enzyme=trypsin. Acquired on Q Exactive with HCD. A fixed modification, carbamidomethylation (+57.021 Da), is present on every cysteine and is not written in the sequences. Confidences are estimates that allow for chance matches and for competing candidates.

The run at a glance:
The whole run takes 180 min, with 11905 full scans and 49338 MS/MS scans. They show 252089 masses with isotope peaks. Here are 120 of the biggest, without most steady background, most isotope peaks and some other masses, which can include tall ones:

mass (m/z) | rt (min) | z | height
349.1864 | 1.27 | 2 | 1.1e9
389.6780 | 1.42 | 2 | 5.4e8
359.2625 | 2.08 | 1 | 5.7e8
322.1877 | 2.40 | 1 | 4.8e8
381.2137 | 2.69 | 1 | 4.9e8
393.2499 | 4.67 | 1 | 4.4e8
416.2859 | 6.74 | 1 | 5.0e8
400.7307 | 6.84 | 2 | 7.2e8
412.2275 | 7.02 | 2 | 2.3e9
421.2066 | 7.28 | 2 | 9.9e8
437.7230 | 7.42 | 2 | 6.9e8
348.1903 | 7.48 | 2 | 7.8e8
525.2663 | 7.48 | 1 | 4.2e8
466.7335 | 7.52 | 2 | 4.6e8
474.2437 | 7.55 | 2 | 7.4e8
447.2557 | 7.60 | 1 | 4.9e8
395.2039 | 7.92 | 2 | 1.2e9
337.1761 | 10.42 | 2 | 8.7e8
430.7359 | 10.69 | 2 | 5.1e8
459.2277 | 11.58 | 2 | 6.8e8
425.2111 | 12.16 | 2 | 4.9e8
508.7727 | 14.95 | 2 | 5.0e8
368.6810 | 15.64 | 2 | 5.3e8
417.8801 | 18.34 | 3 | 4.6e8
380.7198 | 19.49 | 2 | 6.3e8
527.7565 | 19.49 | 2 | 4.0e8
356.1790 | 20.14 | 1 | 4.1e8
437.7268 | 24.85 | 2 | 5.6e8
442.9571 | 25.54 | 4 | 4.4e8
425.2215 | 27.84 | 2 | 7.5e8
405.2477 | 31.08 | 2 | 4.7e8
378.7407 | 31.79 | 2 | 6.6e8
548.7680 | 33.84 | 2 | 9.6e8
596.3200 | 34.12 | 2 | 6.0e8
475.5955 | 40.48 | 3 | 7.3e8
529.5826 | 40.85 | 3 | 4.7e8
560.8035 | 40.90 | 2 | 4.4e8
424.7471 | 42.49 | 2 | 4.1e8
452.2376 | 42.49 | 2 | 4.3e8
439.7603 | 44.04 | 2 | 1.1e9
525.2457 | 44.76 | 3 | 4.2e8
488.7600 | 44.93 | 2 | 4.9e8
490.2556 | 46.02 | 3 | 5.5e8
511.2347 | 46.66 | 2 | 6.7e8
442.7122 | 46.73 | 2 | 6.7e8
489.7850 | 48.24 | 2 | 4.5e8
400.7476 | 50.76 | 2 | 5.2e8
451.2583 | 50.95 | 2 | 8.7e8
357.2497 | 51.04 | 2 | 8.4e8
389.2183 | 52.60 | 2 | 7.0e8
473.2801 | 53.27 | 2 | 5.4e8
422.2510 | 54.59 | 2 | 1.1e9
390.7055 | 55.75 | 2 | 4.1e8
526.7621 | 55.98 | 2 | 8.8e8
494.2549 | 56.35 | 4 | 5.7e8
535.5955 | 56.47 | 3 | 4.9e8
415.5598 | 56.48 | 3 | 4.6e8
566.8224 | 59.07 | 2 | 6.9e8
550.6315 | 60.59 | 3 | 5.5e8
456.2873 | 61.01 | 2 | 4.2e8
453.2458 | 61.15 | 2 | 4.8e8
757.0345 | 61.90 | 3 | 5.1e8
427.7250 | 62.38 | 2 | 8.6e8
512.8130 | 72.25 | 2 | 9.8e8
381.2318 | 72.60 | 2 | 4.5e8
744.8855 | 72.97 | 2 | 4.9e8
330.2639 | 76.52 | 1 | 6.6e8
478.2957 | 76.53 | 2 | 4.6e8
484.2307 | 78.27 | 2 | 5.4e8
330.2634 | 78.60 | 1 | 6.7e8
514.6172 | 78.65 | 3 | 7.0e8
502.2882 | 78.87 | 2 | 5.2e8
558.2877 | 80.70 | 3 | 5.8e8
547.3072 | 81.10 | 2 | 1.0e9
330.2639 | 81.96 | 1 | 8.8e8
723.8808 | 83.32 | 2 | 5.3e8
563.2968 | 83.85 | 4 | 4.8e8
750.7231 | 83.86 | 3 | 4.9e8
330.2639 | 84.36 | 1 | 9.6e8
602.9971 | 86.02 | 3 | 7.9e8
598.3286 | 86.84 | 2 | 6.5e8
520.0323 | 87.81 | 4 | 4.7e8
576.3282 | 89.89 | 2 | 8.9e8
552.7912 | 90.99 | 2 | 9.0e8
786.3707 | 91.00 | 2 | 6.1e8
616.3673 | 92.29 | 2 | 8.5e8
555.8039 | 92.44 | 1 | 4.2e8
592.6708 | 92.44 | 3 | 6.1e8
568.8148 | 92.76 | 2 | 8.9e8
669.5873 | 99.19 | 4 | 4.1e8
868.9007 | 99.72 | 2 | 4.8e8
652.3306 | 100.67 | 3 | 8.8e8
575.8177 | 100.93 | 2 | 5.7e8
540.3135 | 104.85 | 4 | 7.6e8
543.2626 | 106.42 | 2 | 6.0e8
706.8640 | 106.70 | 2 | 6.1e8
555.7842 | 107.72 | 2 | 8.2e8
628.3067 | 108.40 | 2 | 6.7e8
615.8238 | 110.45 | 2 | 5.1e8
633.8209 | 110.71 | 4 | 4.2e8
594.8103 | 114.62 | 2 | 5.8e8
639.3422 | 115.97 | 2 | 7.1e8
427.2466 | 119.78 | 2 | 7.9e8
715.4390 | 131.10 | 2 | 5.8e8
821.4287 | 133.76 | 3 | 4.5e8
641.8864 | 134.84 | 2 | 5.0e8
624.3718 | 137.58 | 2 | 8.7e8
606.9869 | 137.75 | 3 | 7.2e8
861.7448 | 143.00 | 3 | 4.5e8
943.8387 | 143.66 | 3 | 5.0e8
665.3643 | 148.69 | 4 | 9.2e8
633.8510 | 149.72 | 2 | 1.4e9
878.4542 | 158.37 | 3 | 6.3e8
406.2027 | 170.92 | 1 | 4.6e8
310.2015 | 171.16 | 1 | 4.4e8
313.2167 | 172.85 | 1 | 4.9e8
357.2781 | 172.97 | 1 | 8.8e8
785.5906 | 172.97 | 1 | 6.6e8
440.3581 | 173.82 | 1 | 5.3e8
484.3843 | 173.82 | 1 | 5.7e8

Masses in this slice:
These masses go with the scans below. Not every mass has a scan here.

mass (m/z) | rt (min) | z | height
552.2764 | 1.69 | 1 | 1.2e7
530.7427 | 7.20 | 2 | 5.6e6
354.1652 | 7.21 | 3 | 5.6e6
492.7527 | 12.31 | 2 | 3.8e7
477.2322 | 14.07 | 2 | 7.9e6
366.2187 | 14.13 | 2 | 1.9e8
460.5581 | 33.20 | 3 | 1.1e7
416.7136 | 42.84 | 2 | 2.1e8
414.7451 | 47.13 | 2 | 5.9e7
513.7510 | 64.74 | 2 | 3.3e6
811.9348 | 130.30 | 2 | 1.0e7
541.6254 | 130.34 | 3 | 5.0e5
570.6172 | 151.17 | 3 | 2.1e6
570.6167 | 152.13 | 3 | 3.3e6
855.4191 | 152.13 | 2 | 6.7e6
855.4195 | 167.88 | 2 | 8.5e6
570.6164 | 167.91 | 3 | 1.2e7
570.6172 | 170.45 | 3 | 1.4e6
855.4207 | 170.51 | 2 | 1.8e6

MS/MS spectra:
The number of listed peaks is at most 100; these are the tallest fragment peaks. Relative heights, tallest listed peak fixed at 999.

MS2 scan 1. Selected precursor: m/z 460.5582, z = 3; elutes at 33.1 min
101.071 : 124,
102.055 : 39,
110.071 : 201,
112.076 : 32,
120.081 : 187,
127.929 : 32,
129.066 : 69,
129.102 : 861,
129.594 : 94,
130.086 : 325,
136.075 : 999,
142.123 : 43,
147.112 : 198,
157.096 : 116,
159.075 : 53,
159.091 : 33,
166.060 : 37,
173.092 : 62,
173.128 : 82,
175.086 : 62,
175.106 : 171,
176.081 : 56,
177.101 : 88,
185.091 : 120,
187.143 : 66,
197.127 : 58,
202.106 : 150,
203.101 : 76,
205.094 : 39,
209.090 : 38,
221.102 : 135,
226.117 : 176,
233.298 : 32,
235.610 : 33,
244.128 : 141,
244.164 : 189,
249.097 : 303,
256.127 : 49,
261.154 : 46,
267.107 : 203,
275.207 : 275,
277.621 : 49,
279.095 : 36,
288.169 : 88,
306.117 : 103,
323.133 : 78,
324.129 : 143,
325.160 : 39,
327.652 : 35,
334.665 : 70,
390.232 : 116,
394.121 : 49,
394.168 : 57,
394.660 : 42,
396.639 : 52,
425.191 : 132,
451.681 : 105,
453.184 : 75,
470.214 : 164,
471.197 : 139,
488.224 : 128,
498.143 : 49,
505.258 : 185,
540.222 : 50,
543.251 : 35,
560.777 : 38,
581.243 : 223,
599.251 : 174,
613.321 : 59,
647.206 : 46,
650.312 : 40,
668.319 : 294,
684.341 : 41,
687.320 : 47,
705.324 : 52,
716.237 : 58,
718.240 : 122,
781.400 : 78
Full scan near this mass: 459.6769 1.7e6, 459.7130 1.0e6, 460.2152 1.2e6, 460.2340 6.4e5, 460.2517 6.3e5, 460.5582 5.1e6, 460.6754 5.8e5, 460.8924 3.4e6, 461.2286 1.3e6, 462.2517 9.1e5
Call: EHGFQIYDDKK
Confidence: 0.99
Fragment annotation: 136.075: immonium Y, 129.102: y1-H2O, 130.086: y1-NH3, 249.097: b2-H2O, 668.319: y5, 275.207: y2, 581.243: b5-H2O, 267.107: b2, 110.071: immonium H, 147.112: y1, 120.081: immonium F, 505.258: y4, 599.251: b5, 470.214: HGFQ internal, 324.129: b3, 244.128: y4-H2O^2+, 471.197: b4, 488.224: y4-NH3, 101.071: immonium Q, 390.232: y3, 306.117: b3-H2O, 129.594: y2-NH3^2+, 781.400: y6, 453.184: b4-H2O, 334.665: y5^2+, 394.121: YDD internal, 650.312: y5-H2O, 102.055: a1, 279.095: YD internal

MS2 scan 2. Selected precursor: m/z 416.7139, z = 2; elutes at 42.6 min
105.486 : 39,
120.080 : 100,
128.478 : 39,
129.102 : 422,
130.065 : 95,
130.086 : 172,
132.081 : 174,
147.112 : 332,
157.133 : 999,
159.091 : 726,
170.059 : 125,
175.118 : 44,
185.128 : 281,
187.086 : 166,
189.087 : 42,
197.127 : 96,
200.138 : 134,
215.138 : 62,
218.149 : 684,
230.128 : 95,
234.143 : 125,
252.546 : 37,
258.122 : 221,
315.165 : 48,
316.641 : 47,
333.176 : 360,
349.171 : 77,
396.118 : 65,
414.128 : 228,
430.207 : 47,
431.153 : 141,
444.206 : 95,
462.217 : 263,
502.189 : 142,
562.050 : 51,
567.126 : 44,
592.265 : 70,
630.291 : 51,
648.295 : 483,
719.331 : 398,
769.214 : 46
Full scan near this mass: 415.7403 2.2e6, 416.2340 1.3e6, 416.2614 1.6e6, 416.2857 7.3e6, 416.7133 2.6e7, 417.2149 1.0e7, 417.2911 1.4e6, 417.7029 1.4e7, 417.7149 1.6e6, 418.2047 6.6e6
Call: LAWEDAK
Confidence: 0.99
Fragment annotation: 157.133: a2, 159.091: immonium W, 218.149: y2, 648.295: y5, 129.102: y1-H2O, 719.331: y6, 333.176: y3, 147.112: y1, 185.128: b2, 462.217: y4, 258.122: AW internal, 130.086: y1-NH3, 502.189: AWED internal, 431.153: WED internal, 200.138: y2-H2O, 230.128: AW-CO internal, 444.206: y4-H2O, 630.291: y5-H2O, 315.165: y3-H2O

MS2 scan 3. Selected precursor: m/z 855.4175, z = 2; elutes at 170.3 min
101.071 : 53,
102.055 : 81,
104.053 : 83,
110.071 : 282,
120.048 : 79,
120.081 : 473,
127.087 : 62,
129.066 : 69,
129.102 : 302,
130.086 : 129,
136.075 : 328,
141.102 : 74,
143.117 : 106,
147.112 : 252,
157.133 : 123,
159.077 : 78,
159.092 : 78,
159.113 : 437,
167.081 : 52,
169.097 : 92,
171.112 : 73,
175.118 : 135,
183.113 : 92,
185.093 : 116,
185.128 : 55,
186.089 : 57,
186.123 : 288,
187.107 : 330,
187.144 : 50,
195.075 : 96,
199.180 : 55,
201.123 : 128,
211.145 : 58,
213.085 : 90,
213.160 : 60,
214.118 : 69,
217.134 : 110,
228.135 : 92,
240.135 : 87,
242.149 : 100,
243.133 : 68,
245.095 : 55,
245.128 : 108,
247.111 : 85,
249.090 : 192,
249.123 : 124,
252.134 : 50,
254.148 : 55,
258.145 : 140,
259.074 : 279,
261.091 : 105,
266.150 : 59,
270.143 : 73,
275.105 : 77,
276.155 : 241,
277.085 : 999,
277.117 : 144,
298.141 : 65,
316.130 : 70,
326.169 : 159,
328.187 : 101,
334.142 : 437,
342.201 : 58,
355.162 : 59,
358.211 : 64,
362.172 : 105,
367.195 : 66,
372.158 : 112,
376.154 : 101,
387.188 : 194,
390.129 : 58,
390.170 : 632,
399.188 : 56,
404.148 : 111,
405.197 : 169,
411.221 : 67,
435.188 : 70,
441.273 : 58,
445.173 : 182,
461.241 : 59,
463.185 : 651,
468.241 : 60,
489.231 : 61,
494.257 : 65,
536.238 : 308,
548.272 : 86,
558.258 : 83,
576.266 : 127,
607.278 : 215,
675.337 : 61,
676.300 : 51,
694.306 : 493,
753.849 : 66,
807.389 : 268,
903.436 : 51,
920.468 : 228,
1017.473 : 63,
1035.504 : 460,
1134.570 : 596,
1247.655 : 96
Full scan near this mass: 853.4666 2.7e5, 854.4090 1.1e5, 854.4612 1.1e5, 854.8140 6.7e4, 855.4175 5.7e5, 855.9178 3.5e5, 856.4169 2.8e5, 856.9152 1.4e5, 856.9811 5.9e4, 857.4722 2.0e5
Call: SVM(ox)EIVDLISAMEEK
Confidence: 0.99
Fragment annotation: 277.085: M(ox)E internal, 463.185: b4, 390.170: M(ox)EI internal, 1134.570: y10, 694.306: y6, 1035.504: y9, 159.113: a2, 334.142: b3, 187.107: b2, 536.238: y4, 129.102: y1-H2O, 259.074: M(ox)E-H2O internal, 807.389: y7, 147.112: y1, 276.155: y2, 920.468: y8, 607.278: y5, 387.188: y3-H2O, 249.090: M(ox)E-CO internal, 445.173: b4-H2O, 405.197: y3, 258.145: y2-H2O, 130.086: y1-NH3, 201.123: IS internal, 576.266: b5, 372.158: M(ox)EI-H2O internal, 261.091: ME internal, 328.187: IVD internal, 376.154: VM(ox)E internal, 1247.655: y11, 169.097: b2-H2O, 183.113: IS-H2O internal, 548.272: a5, 247.111: VM(ox) internal, 104.053: immonium M, 558.258: b5-H2O, 102.055: immonium E, 159.077: SA internal, 270.143: b3-CH4SO, 316.130: b3-H2O, 435.188: a4, 243.133: EI internal, 753.849: y13-NH3^2+, 675.337: b6, 213.160: IV internal, 441.273: IVDL internal, 342.201: EIV internal, 399.188: b4-CH4SO, 676.300: y6-H2O

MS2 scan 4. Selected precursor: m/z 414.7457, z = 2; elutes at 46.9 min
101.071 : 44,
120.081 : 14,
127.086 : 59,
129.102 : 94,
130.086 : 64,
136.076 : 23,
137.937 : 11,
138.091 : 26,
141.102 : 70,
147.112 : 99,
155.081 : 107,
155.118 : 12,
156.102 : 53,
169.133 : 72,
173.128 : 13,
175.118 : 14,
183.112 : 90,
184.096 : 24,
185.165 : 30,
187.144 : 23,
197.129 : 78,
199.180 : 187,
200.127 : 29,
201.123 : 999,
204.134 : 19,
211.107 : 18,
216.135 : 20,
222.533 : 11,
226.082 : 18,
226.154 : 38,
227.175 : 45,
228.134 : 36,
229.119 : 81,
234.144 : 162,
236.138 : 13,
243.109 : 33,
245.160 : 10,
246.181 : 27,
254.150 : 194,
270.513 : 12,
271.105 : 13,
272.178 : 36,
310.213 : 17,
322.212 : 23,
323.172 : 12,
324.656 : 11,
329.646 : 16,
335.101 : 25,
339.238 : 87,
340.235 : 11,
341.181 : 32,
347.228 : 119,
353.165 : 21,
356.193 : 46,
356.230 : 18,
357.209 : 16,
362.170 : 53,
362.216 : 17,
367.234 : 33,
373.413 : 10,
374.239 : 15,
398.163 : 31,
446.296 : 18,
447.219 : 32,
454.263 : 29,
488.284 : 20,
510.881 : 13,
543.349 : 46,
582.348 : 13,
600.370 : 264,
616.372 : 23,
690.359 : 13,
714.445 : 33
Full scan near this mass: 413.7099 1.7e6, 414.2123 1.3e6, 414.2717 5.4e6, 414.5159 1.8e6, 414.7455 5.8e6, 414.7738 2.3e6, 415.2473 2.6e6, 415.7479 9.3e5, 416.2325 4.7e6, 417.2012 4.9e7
Call: DLGPVISK
Confidence: 0.95
Fragment annotation: 201.123: a2, 600.370: y6, 254.150: GPV internal, 234.144: y2, 347.228: y3, 155.081: GP internal, 147.112: y1, 129.102: y1-H2O, 229.119: b2, 197.129: PV internal, 169.133: PV-CO internal, 130.086: y1-NH3, 127.086: GP-CO internal, 543.349: y5, 272.178: y5^2+, 367.234: LGPV internal, 216.135: y2-H2O, 211.107: b2-H2O, 446.296: y4, 310.213: PVI internal

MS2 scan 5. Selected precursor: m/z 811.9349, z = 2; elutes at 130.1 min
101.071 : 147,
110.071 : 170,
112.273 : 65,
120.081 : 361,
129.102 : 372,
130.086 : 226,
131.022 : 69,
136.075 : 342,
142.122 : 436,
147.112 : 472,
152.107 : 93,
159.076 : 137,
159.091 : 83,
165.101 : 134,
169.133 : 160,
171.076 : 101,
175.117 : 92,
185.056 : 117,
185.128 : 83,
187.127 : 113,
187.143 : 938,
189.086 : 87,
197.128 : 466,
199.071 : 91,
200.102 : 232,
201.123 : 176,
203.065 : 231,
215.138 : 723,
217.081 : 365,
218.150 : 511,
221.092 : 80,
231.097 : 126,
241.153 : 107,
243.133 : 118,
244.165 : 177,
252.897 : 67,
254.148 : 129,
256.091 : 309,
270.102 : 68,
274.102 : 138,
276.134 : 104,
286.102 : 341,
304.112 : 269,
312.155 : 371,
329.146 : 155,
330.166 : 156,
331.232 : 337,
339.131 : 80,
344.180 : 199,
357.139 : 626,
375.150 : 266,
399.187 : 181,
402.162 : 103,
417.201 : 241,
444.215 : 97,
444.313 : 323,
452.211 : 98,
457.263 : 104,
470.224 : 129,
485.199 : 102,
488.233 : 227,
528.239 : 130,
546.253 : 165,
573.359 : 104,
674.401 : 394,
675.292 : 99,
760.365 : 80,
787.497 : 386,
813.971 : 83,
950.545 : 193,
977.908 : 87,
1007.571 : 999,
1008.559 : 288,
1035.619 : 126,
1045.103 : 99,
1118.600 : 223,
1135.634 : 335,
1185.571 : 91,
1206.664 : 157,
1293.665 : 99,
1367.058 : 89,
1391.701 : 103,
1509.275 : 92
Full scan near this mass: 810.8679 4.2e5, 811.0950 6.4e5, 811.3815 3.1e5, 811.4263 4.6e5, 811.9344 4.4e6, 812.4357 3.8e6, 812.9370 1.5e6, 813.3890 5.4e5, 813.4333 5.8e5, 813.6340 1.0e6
Call: ITDSAQGYLTELLAK
Confidence: 0.99
Fragment annotation: 1007.571: y9, 187.143: a2, 215.138: b2, 218.150: y2, 147.112: y1, 197.128: b2-H2O, 674.401: y6, 787.497: y7, 129.102: y1-H2O, 312.155: b3-H2O, 217.081: TD internal, 136.075: immonium Y, 286.102: TDS-H2O internal, 331.232: y3, 1135.634: y10, 444.313: y4, 256.091: DSA-H2O internal, 304.112: TDS internal, 375.150: TDSA internal, 417.201: b4, 200.102: AQ internal, 203.065: DS internal, 488.233: b5, 130.086: y1-NH3, 1118.600: y10-NH3, 344.180: LTE internal, 950.545: y8, 399.187: b4-H2O, 201.123: y2-NH3, 1206.664: y11, 330.166: b3, 101.071: immonium Q, 274.102: DSA internal, 159.076: SA internal, 470.224: b5-H2O, 231.097: TE internal, 243.133: EL internal, 185.056: DS-H2O internal, 573.359: y5, 457.263: LTEL internal, 402.162: DSAQ internal, 1391.701: y13-NH3, 199.071: TD-H2O internal, 189.086: TD-CO internal, 185.128: LA internal, 221.092: GY internal

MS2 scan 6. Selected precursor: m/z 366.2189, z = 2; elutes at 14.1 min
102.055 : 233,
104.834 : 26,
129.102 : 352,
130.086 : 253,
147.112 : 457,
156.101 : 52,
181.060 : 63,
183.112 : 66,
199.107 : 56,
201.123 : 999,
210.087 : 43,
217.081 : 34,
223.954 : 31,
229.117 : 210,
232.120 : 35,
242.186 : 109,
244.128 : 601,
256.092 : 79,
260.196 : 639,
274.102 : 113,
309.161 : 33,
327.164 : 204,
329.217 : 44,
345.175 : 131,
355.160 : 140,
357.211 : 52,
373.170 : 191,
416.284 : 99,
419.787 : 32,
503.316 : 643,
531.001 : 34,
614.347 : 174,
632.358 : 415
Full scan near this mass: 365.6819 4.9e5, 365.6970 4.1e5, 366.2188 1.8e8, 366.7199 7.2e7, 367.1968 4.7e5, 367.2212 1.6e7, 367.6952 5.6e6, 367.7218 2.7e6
Call: VESGVIK
Confidence: 0.95
Fragment annotation: 201.123: a2, 503.316: y5, 260.196: y2, 244.128: SGV internal, 147.112: y1, 632.358: y6, 129.102: y1-H2O, 130.086: y1-NH3, 102.055: immonium E, 229.117: b2, 373.170: b4, 614.347: y6-H2O, 355.160: b4-H2O, 345.175: a4, 274.102: ESG internal, 242.186: y2-H2O, 416.284: y4, 256.092: ESG-H2O internal, 357.211: precursor-H2O^2+, 217.081: ES internal

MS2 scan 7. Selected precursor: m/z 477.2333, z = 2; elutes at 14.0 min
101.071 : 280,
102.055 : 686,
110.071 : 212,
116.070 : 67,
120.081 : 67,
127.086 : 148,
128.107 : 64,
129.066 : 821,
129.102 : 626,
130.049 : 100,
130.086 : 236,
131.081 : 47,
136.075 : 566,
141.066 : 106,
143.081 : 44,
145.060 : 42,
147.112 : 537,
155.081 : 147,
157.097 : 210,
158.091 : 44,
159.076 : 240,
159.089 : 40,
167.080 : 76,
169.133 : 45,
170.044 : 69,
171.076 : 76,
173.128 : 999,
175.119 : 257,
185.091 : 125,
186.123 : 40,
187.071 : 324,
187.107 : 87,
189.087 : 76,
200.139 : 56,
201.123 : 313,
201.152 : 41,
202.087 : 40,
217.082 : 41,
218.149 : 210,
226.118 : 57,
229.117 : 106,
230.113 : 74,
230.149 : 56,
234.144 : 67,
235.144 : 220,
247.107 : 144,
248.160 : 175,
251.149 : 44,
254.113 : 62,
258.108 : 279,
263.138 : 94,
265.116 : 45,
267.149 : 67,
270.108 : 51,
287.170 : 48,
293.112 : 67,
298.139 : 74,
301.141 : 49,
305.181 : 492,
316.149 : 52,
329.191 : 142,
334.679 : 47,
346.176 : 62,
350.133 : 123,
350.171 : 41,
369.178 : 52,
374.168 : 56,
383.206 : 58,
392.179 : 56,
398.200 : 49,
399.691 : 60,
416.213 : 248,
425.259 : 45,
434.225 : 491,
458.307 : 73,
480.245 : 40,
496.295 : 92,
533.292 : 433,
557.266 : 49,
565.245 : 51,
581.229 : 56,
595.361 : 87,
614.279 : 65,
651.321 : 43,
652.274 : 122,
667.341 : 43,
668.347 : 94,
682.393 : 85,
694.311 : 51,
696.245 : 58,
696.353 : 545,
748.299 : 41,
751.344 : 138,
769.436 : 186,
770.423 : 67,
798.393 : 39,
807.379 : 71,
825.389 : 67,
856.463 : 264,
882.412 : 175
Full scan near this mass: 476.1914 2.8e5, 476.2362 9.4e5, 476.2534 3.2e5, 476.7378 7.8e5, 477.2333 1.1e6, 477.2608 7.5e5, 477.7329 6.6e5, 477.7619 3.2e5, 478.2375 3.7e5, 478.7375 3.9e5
Call: AGEYVESAK
Confidence: 0.99
Fragment annotation: 129.066: b2, 102.055: immonium E, 129.102: y1-H2O, 136.075: immonium Y, 696.353: y6, 147.112: y1, 305.181: y3, 434.225: y4, 533.292: y5, 201.123: y2-NH3, 101.071: a2, 258.108: b3, 416.213: y4-H2O, 130.086: y1-NH3, 218.149: y2, 882.412: y8, 350.133: GEY internal, 298.139: VES-H2O internal, 230.113: a3, 807.379: y7-H2O, 267.149: y5^2+, 825.389: y7, 392.179: EYV internal, 200.139: y2-H2O, 374.168: EYV-H2O internal, 316.149: VES internal, 287.170: y3-H2O

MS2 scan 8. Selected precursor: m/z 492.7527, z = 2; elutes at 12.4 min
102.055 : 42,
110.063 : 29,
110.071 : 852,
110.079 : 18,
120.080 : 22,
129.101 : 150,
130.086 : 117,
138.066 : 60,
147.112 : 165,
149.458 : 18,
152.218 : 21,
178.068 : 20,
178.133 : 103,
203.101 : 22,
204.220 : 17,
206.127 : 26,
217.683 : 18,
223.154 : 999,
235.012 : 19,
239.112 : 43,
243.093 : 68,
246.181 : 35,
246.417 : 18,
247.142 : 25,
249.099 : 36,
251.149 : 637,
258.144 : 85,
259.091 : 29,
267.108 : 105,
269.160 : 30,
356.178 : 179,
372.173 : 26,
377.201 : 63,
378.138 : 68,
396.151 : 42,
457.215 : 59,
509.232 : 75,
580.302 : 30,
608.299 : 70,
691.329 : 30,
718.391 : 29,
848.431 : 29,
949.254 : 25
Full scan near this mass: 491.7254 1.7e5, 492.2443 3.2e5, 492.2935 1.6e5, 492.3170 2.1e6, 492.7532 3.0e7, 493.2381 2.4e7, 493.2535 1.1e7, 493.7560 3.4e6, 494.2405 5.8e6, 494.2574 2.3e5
Call: HEELVTEK
Confidence: 0.98
Fragment annotation: 110.071: immonium H, 147.112: y1, 129.101: y1-H2O, 130.086: y1-NH3, 267.108: b2, 258.144: y2-H2O, 509.232: b4, 608.299: b5, 378.138: b3-H2O, 377.201: y3, 239.112: a2, 396.151: b3, 102.055: immonium E, 249.099: b2-H2O, 580.302: a5, 691.329: b6-H2O, 718.391: y6, 372.173: EEL internal

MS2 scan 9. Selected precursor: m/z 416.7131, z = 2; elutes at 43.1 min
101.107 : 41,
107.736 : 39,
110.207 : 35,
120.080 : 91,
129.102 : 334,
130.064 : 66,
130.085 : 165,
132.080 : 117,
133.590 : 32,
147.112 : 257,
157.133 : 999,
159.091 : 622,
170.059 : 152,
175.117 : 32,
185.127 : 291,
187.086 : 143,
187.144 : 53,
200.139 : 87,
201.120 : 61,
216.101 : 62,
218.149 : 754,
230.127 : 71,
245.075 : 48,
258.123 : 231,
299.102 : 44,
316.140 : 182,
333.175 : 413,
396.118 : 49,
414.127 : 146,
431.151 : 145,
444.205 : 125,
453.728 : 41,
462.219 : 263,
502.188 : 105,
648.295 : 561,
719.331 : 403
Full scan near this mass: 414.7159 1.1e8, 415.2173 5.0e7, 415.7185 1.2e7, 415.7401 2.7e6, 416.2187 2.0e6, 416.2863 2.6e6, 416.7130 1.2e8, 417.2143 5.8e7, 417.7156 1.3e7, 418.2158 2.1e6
The same precursor as scan 2. Shared peaks include scan 2's b2, y1, y2, y3, y4, y5 and y6.
Call: LAWEDAK
Confidence: 0.99
Fragment annotation: 157.133: a2, 218.149: y2, 159.091: immonium W, 648.295: y5, 333.175: y3, 719.331: y6, 129.102: y1-H2O, 185.127: b2, 462.219: y4, 147.112: y1, 258.123: AW internal, 316.140: y5-NH3^2+, 130.085: y1-NH3, 431.151: WED internal, 444.205: y4-H2O, 502.188: AWED internal, 200.139: y2-H2O, 230.127: AW-CO internal, 201.120: y2-NH3, 245.075: ED internal, 101.107: immonium K

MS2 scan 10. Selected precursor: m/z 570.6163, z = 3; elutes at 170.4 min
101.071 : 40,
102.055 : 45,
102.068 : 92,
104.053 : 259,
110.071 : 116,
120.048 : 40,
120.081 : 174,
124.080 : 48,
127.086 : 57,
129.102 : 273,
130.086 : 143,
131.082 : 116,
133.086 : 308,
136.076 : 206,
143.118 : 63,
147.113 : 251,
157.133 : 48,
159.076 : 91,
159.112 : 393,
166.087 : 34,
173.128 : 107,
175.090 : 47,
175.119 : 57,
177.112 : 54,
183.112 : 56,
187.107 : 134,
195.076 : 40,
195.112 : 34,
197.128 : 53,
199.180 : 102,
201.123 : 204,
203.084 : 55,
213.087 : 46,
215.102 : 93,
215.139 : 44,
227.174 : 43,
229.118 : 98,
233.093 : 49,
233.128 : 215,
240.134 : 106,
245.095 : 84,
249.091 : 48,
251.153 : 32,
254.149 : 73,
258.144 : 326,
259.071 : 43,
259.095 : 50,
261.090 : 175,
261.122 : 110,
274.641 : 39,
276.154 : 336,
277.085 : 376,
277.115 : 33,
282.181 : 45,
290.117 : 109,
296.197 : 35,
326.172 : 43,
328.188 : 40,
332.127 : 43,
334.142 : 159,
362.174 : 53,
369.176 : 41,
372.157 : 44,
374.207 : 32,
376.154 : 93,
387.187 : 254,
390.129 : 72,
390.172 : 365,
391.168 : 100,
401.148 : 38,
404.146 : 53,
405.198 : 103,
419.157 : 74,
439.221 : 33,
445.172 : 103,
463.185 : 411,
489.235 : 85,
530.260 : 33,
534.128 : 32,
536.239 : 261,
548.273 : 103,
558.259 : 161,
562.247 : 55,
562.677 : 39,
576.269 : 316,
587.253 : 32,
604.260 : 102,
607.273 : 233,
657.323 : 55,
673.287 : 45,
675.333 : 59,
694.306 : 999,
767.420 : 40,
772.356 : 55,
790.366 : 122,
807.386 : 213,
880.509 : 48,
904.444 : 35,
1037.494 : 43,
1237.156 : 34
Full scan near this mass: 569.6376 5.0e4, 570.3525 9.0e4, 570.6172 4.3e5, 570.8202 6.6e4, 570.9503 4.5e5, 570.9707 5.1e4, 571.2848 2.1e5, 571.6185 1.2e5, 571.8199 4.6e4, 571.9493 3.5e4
The same neutral mass as scan 3, at another charge and at about the same time. The peaks in common include that scan's b6, y1, y2, y3, y4, y5, y6 and y7.
Call: SVM(ox)EIVDLISAMEEK
Confidence: 0.99
Fragment annotation: 694.306: y6, 463.185: b4, 159.112: a2, 277.085: M(ox)E internal, 276.154: y2, 258.144: y2-H2O, 576.269: b5, 129.102: y1-H2O, 536.239: y4, 104.053: immonium M, 387.187: y3-H2O, 147.113: y1, 607.273: y5, 807.386: y7, 201.123: IS internal, 261.090: ME internal, 558.259: b5-H2O, 334.142: b3, 130.086: y1-NH3, 187.107: b2, 790.366: b7, 131.082: SA-CO internal, 290.117: SAM internal, 173.128: IS-CO internal, 548.273: a5, 445.172: b4-H2O, 405.198: y3, 199.180: LI-CO internal, 229.118: DL internal, 376.154: VM(ox)E internal, 215.102: VD internal, 159.076: SA internal, 489.235: VM(ox)EI internal, 419.157: SAME internal, 390.129: MEE internal, 675.333: b6, 183.112: IS-H2O internal, 772.356: b7-H2O, 203.084: AM internal, 657.323: b6-H2O, 233.093: ME-CO internal, 249.091: M(ox)E-CO internal, 175.090: AM-CO internal, 102.055: immonium E, 332.127: AME internal, 227.174: LI internal, 328.188: IVD internal

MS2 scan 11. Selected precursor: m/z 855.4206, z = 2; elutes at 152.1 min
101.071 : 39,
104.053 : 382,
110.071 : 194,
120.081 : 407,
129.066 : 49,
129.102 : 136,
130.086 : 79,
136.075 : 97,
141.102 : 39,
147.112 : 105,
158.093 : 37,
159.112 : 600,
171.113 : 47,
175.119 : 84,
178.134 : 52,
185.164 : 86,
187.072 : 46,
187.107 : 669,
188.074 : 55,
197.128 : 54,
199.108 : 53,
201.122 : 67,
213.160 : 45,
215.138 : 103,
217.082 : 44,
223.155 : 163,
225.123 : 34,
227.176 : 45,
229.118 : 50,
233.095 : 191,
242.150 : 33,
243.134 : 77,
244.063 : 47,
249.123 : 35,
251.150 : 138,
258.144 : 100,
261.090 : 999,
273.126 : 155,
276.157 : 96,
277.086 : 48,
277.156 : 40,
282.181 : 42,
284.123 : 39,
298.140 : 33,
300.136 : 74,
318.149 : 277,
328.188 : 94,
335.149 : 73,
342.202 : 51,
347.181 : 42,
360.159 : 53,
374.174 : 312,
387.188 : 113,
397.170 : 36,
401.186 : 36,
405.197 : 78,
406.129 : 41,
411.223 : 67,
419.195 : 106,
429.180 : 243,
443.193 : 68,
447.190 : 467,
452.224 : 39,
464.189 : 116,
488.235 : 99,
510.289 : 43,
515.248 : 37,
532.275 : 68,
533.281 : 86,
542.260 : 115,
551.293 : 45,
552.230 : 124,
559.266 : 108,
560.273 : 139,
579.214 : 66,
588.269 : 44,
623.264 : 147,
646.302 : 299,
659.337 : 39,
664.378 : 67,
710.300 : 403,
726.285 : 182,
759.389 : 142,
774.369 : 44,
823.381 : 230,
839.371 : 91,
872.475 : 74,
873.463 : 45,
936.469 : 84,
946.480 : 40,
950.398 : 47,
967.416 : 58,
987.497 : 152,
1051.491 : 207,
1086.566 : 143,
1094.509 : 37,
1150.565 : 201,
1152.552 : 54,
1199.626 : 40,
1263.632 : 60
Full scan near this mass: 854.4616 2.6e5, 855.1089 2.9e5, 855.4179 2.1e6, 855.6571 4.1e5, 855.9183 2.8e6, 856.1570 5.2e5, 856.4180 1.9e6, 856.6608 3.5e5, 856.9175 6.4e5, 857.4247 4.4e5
Same neutral mass as scan 10, at another charge, but 18 min earlier. A modification may sit on another residue here, which would move the fragments between the two sites. The peaks in common include scan 10's b2, y1, y2 and y3.
Call: SVMEIVDLISAM(ox)EEK
Confidence: 0.99
Fragment annotation: 261.090: ME internal, 187.107: b2, 159.112: a2, 447.190: b4, 710.300: y6, 104.053: immonium M, 374.174: MEI internal, 646.302: y6-CH4SO, 318.149: b3, 429.180: b4-H2O, 823.381: y7, 1051.491: y9, 1150.565: y10, 233.095: ME-CO internal, 987.497: y9-CH4SO, 623.264: y5, 1086.566: y10-CH4SO, 759.389: y7-CH4SO, 560.273: b5, 129.102: y1-H2O, 552.230: y4, 542.260: b5-H2O, 387.188: y3-H2O, 419.195: a4, 147.112: y1, 215.138: EI-CO internal, 258.144: y2-H2O, 488.235: y4-CH4SO, 276.157: y2, 328.188: IVD internal, 185.164: IV-CO internal, 936.469: y8, 130.086: y1-NH3, 405.197: y3, 243.134: EI internal, 300.136: b3-H2O, 872.475: y8-CH4SO, 532.275: a5, 201.122: IS internal, 1263.632: y11, 360.159: VME internal, 342.202: EIV internal, 229.118: DL internal, 277.086: M(ox)E internal, 213.160: IV internal, 227.176: LI internal, 774.369: b7, 406.129: M(ox)EE internal, 659.337: b6, 225.123: EI-H2O internal

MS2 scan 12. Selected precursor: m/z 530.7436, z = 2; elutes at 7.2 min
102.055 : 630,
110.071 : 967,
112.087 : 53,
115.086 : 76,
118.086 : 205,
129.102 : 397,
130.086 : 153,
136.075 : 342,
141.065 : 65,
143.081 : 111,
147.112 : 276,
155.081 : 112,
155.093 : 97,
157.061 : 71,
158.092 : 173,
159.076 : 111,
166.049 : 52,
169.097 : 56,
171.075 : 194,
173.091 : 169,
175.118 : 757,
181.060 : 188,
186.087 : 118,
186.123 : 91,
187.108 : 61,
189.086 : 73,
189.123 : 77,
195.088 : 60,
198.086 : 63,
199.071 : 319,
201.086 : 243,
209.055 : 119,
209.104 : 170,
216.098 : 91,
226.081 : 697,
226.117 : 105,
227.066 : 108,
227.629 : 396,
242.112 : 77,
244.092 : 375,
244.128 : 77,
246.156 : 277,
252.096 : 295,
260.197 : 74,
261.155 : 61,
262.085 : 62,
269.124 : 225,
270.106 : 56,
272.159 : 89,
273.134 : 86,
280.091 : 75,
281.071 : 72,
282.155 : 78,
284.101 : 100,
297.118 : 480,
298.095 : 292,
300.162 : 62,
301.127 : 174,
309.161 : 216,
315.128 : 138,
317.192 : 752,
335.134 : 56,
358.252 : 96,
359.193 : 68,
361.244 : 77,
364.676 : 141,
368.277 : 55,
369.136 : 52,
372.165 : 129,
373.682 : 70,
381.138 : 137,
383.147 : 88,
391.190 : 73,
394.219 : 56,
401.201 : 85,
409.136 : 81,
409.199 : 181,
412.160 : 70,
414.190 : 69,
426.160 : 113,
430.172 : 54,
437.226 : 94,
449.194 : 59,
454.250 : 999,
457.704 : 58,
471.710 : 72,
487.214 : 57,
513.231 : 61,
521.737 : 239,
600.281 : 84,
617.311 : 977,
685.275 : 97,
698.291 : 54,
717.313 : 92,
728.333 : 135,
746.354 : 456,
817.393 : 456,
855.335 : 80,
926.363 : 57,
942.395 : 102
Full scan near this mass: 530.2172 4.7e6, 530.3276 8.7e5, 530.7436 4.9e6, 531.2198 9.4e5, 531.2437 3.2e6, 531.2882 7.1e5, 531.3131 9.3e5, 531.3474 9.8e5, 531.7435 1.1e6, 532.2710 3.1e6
Call: ENAEYHAAR
Confidence: 0.99
Fragment annotation: 454.250: y4, 617.311: y5, 110.071: immonium H, 175.118: y1, 317.192: y3, 226.081: b2-H2O, 102.055: a1, 297.118: b3-H2O, 746.354: y6, 817.393: y7, 227.629: y4^2+, 244.092: b2, 136.075: immonium Y, 246.156: y2, 201.086: AE internal, 521.737: precursor-H2O^2+, 309.161: y5^2+, 409.199: y7^2+, 301.127: YH internal, 158.092: y1-NH3, 209.104: HA internal, 173.091: AE-CO internal, 364.676: y6-H2O^2+, 315.128: b3, 372.165: YHA internal, 186.087: NA internal, 426.160: b4-H2O, 143.081: AA internal, 227.066: b2-NH3, 437.226: y4-NH3, 216.098: a2, 273.134: YH-CO internal, 600.281: y5-NH3, 115.086: AA-CO internal, 373.682: y6^2+, 412.160: EYH-H2O internal, 300.162: y3-NH3, 457.704: y8-NH3^2+, 430.172: EYH internal, 112.087: immonium R-NH3

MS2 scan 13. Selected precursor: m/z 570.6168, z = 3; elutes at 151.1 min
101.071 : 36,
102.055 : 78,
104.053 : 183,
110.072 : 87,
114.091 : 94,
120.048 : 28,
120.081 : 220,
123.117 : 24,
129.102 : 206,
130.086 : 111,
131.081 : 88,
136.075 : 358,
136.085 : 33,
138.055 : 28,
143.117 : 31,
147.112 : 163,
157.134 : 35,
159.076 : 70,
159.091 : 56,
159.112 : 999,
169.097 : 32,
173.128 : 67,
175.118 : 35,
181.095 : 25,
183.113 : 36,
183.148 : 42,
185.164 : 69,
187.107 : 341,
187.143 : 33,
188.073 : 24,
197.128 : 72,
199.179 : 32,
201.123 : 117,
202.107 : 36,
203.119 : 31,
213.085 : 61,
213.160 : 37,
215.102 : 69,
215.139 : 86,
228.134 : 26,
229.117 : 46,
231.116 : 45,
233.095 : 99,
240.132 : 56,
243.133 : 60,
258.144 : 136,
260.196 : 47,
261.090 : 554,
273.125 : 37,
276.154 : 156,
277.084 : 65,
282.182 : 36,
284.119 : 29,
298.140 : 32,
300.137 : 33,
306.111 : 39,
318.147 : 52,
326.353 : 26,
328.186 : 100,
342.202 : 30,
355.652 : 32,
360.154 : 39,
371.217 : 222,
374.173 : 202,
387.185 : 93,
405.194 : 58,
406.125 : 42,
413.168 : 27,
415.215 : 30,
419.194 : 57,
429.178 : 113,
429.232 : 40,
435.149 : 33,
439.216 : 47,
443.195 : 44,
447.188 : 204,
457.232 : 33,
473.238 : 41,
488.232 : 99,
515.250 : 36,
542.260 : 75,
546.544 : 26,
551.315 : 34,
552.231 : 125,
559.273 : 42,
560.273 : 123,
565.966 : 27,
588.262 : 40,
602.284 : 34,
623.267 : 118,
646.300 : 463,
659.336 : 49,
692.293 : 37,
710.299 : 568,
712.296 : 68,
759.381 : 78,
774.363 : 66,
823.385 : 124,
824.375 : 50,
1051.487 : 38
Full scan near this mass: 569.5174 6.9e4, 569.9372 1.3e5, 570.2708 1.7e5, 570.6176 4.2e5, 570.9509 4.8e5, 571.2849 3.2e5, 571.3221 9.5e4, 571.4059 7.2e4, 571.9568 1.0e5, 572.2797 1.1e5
The same precursor as scan 10, but 19 min earlier. A modification may sit on another residue here, which would move the fragments between the two sites. The peaks in common include scan 10's b2, y1, y2 and y3.
Call: SVMEIVDLISAM(ox)EEK
Confidence: 0.99
Fragment annotation: 159.112: a2, 710.299: y6, 261.090: ME internal, 646.300: y6-CH4SO, 187.107: b2, 129.102: y1-H2O, 447.188: b4, 374.173: MEI internal, 104.053: immonium M, 147.112: y1, 276.154: y2, 258.144: y2-H2O, 552.231: y4, 823.385: y7, 560.273: b5, 623.267: y5, 201.123: IS internal, 429.178: b4-H2O, 130.086: y1-NH3, 328.186: IVD internal, 488.232: y4-CH4SO, 233.095: ME-CO internal, 387.185: y3-H2O, 131.081: SA-CO internal, 215.139: EI-CO internal, 759.381: y7-CH4SO, 102.055: immonium E, 542.260: b5-H2O, 159.076: SA internal, 185.164: IV-CO internal, 215.102: VD internal, 173.128: IS-CO internal, 774.363: b7, 277.084: M(ox)E internal, 243.133: EI internal, 405.194: y3, 419.194: a4, 318.147: b3, 659.336: b6, 229.117: DL internal, 231.116: VM internal, 559.273: y5-CH4SO, 406.125: M(ox)EE internal, 473.238: VMEI internal, 429.232: DLIS internal, 360.154: VME internal, 306.111: SAM(ox) internal, 1051.487: y9, 213.160: IV internal, 692.293: y6-H2O, 183.113: IS-H2O internal, 300.137: b3-H2O, 435.149: SAM(ox)E internal, 169.097: b2-H2O, 355.652: y6^2+, 203.119: VM-CO internal, 342.202: EIV internal

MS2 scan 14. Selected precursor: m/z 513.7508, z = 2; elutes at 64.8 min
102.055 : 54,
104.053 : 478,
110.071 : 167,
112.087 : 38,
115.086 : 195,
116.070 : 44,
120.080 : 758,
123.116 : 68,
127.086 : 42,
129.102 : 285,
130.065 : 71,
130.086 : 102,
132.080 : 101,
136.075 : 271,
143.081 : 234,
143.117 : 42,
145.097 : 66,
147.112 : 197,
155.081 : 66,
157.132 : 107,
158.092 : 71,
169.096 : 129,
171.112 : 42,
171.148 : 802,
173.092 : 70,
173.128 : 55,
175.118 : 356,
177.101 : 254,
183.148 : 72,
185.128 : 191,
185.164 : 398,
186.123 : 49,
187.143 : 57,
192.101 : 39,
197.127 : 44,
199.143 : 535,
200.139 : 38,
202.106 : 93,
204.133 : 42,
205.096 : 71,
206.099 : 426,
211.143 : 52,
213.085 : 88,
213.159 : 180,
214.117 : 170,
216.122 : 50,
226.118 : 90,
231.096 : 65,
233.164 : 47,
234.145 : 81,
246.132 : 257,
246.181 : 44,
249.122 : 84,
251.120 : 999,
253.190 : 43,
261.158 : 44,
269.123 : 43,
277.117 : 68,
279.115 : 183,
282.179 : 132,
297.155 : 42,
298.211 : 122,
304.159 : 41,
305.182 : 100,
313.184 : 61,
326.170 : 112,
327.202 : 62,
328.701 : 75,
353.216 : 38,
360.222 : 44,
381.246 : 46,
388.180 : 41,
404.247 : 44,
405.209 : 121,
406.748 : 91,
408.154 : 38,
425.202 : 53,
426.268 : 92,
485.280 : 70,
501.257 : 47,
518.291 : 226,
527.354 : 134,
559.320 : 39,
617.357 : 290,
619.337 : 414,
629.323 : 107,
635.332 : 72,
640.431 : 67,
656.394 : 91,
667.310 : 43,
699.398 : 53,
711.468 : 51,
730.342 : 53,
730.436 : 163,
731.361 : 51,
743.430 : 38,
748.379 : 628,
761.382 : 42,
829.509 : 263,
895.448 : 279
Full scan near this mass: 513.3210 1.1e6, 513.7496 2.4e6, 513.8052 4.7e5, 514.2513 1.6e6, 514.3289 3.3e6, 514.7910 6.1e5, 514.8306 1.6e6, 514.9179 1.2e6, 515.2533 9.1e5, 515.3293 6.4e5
Call: MFETLTER
Confidence: 0.99
Fragment annotation: 251.120: a2, 120.080: immonium F, 748.379: y6, 104.053: immonium M, 619.337: y5, 175.118: y1, 895.448: y7, 518.291: y4, 279.115: b2, 405.209: y3, 158.092: y1-NH3, 102.055: immonium E, 304.159: y2, 388.180: y3-NH3, 112.087: immonium R-NH3, 408.154: b3

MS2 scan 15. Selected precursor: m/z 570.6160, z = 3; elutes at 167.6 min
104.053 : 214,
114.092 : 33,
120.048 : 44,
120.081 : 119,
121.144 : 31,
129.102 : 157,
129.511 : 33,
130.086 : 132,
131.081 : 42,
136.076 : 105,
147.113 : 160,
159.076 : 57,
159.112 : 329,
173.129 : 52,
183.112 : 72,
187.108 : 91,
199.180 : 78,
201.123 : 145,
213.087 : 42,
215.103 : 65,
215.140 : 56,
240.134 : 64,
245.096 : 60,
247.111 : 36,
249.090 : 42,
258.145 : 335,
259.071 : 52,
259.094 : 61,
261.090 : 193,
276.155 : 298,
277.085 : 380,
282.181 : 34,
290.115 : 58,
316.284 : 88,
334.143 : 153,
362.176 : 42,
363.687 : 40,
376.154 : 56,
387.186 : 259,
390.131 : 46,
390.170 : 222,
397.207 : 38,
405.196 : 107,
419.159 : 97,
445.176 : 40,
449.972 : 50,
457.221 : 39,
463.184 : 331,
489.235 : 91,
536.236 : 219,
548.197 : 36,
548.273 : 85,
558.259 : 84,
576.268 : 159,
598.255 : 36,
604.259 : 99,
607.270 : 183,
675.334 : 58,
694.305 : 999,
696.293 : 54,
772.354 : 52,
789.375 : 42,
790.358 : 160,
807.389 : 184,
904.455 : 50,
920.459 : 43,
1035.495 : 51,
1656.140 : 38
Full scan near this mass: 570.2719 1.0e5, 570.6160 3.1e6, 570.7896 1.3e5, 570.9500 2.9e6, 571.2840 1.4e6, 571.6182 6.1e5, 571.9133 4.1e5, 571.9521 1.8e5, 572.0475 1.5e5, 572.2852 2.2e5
The same neutral mass as scan 11, at another charge, but 15 min later. A modification may sit on another residue here, which would move the fragments between the two sites. Shared peaks include that scan's b2, y1, y2 and y3.
Call: SVM(ox)EIVDLISAMEEK
Confidence: 0.99
Fragment annotation: 694.305: y6, 277.085: M(ox)E internal, 258.145: y2-H2O, 463.184: b4, 159.112: a2, 276.155: y2, 387.186: y3-H2O, 390.170: M(ox)EI internal, 536.236: y4, 104.053: immonium M, 261.090: ME internal, 807.389: y7, 607.270: y5, 147.113: y1, 790.358: b7, 576.268: b5, 129.102: y1-H2O, 334.143: b3, 201.123: IS internal, 130.086: y1-NH3, 405.196: y3, 419.159: SAME internal, 187.108: b2, 489.235: VM(ox)EI internal, 548.273: a5, 558.259: b5-H2O, 183.112: IS-H2O internal, 215.103: VD internal, 675.334: b6, 290.115: SAM internal, 159.076: SA internal, 376.154: VM(ox)E internal, 259.071: M(ox)E-H2O internal, 173.129: IS-CO internal, 772.354: b7-H2O, 1035.495: y9, 390.131: MEE internal, 789.375: y7-H2O, 131.081: SA-CO internal, 249.090: M(ox)E-CO internal, 445.176: b4-H2O, 247.111: VM(ox) internal

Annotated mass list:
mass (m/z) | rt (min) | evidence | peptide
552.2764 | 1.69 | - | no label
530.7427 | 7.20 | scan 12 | ENAEYHAAR
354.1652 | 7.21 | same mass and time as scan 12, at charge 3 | ENAEYHAAR
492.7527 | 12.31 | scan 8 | HEELVTEK
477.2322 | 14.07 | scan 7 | AGEYVESAK
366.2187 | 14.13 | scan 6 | VESGVIK
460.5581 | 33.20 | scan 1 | EHGFQIYDDKK
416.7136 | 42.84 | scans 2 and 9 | LAWEDAK
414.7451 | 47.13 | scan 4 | DLGPVISK
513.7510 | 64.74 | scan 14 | MFETLTER
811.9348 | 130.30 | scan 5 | ITDSAQGYLTELLAK
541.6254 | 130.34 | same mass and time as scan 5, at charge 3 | ITDSAQGYLTELLAK
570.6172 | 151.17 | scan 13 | SVMEIVDLISAM(ox)EEK
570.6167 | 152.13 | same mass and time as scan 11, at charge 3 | SVMEIVDLISAM(ox)EEK
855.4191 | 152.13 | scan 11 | SVMEIVDLISAM(ox)EEK
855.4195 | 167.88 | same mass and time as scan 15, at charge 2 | SVM(ox)EIVDLISAMEEK
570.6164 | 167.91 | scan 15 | SVM(ox)EIVDLISAMEEK
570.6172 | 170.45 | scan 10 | SVM(ox)EIVDLISAMEEK
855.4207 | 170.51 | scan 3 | SVM(ox)EIVDLISAMEEK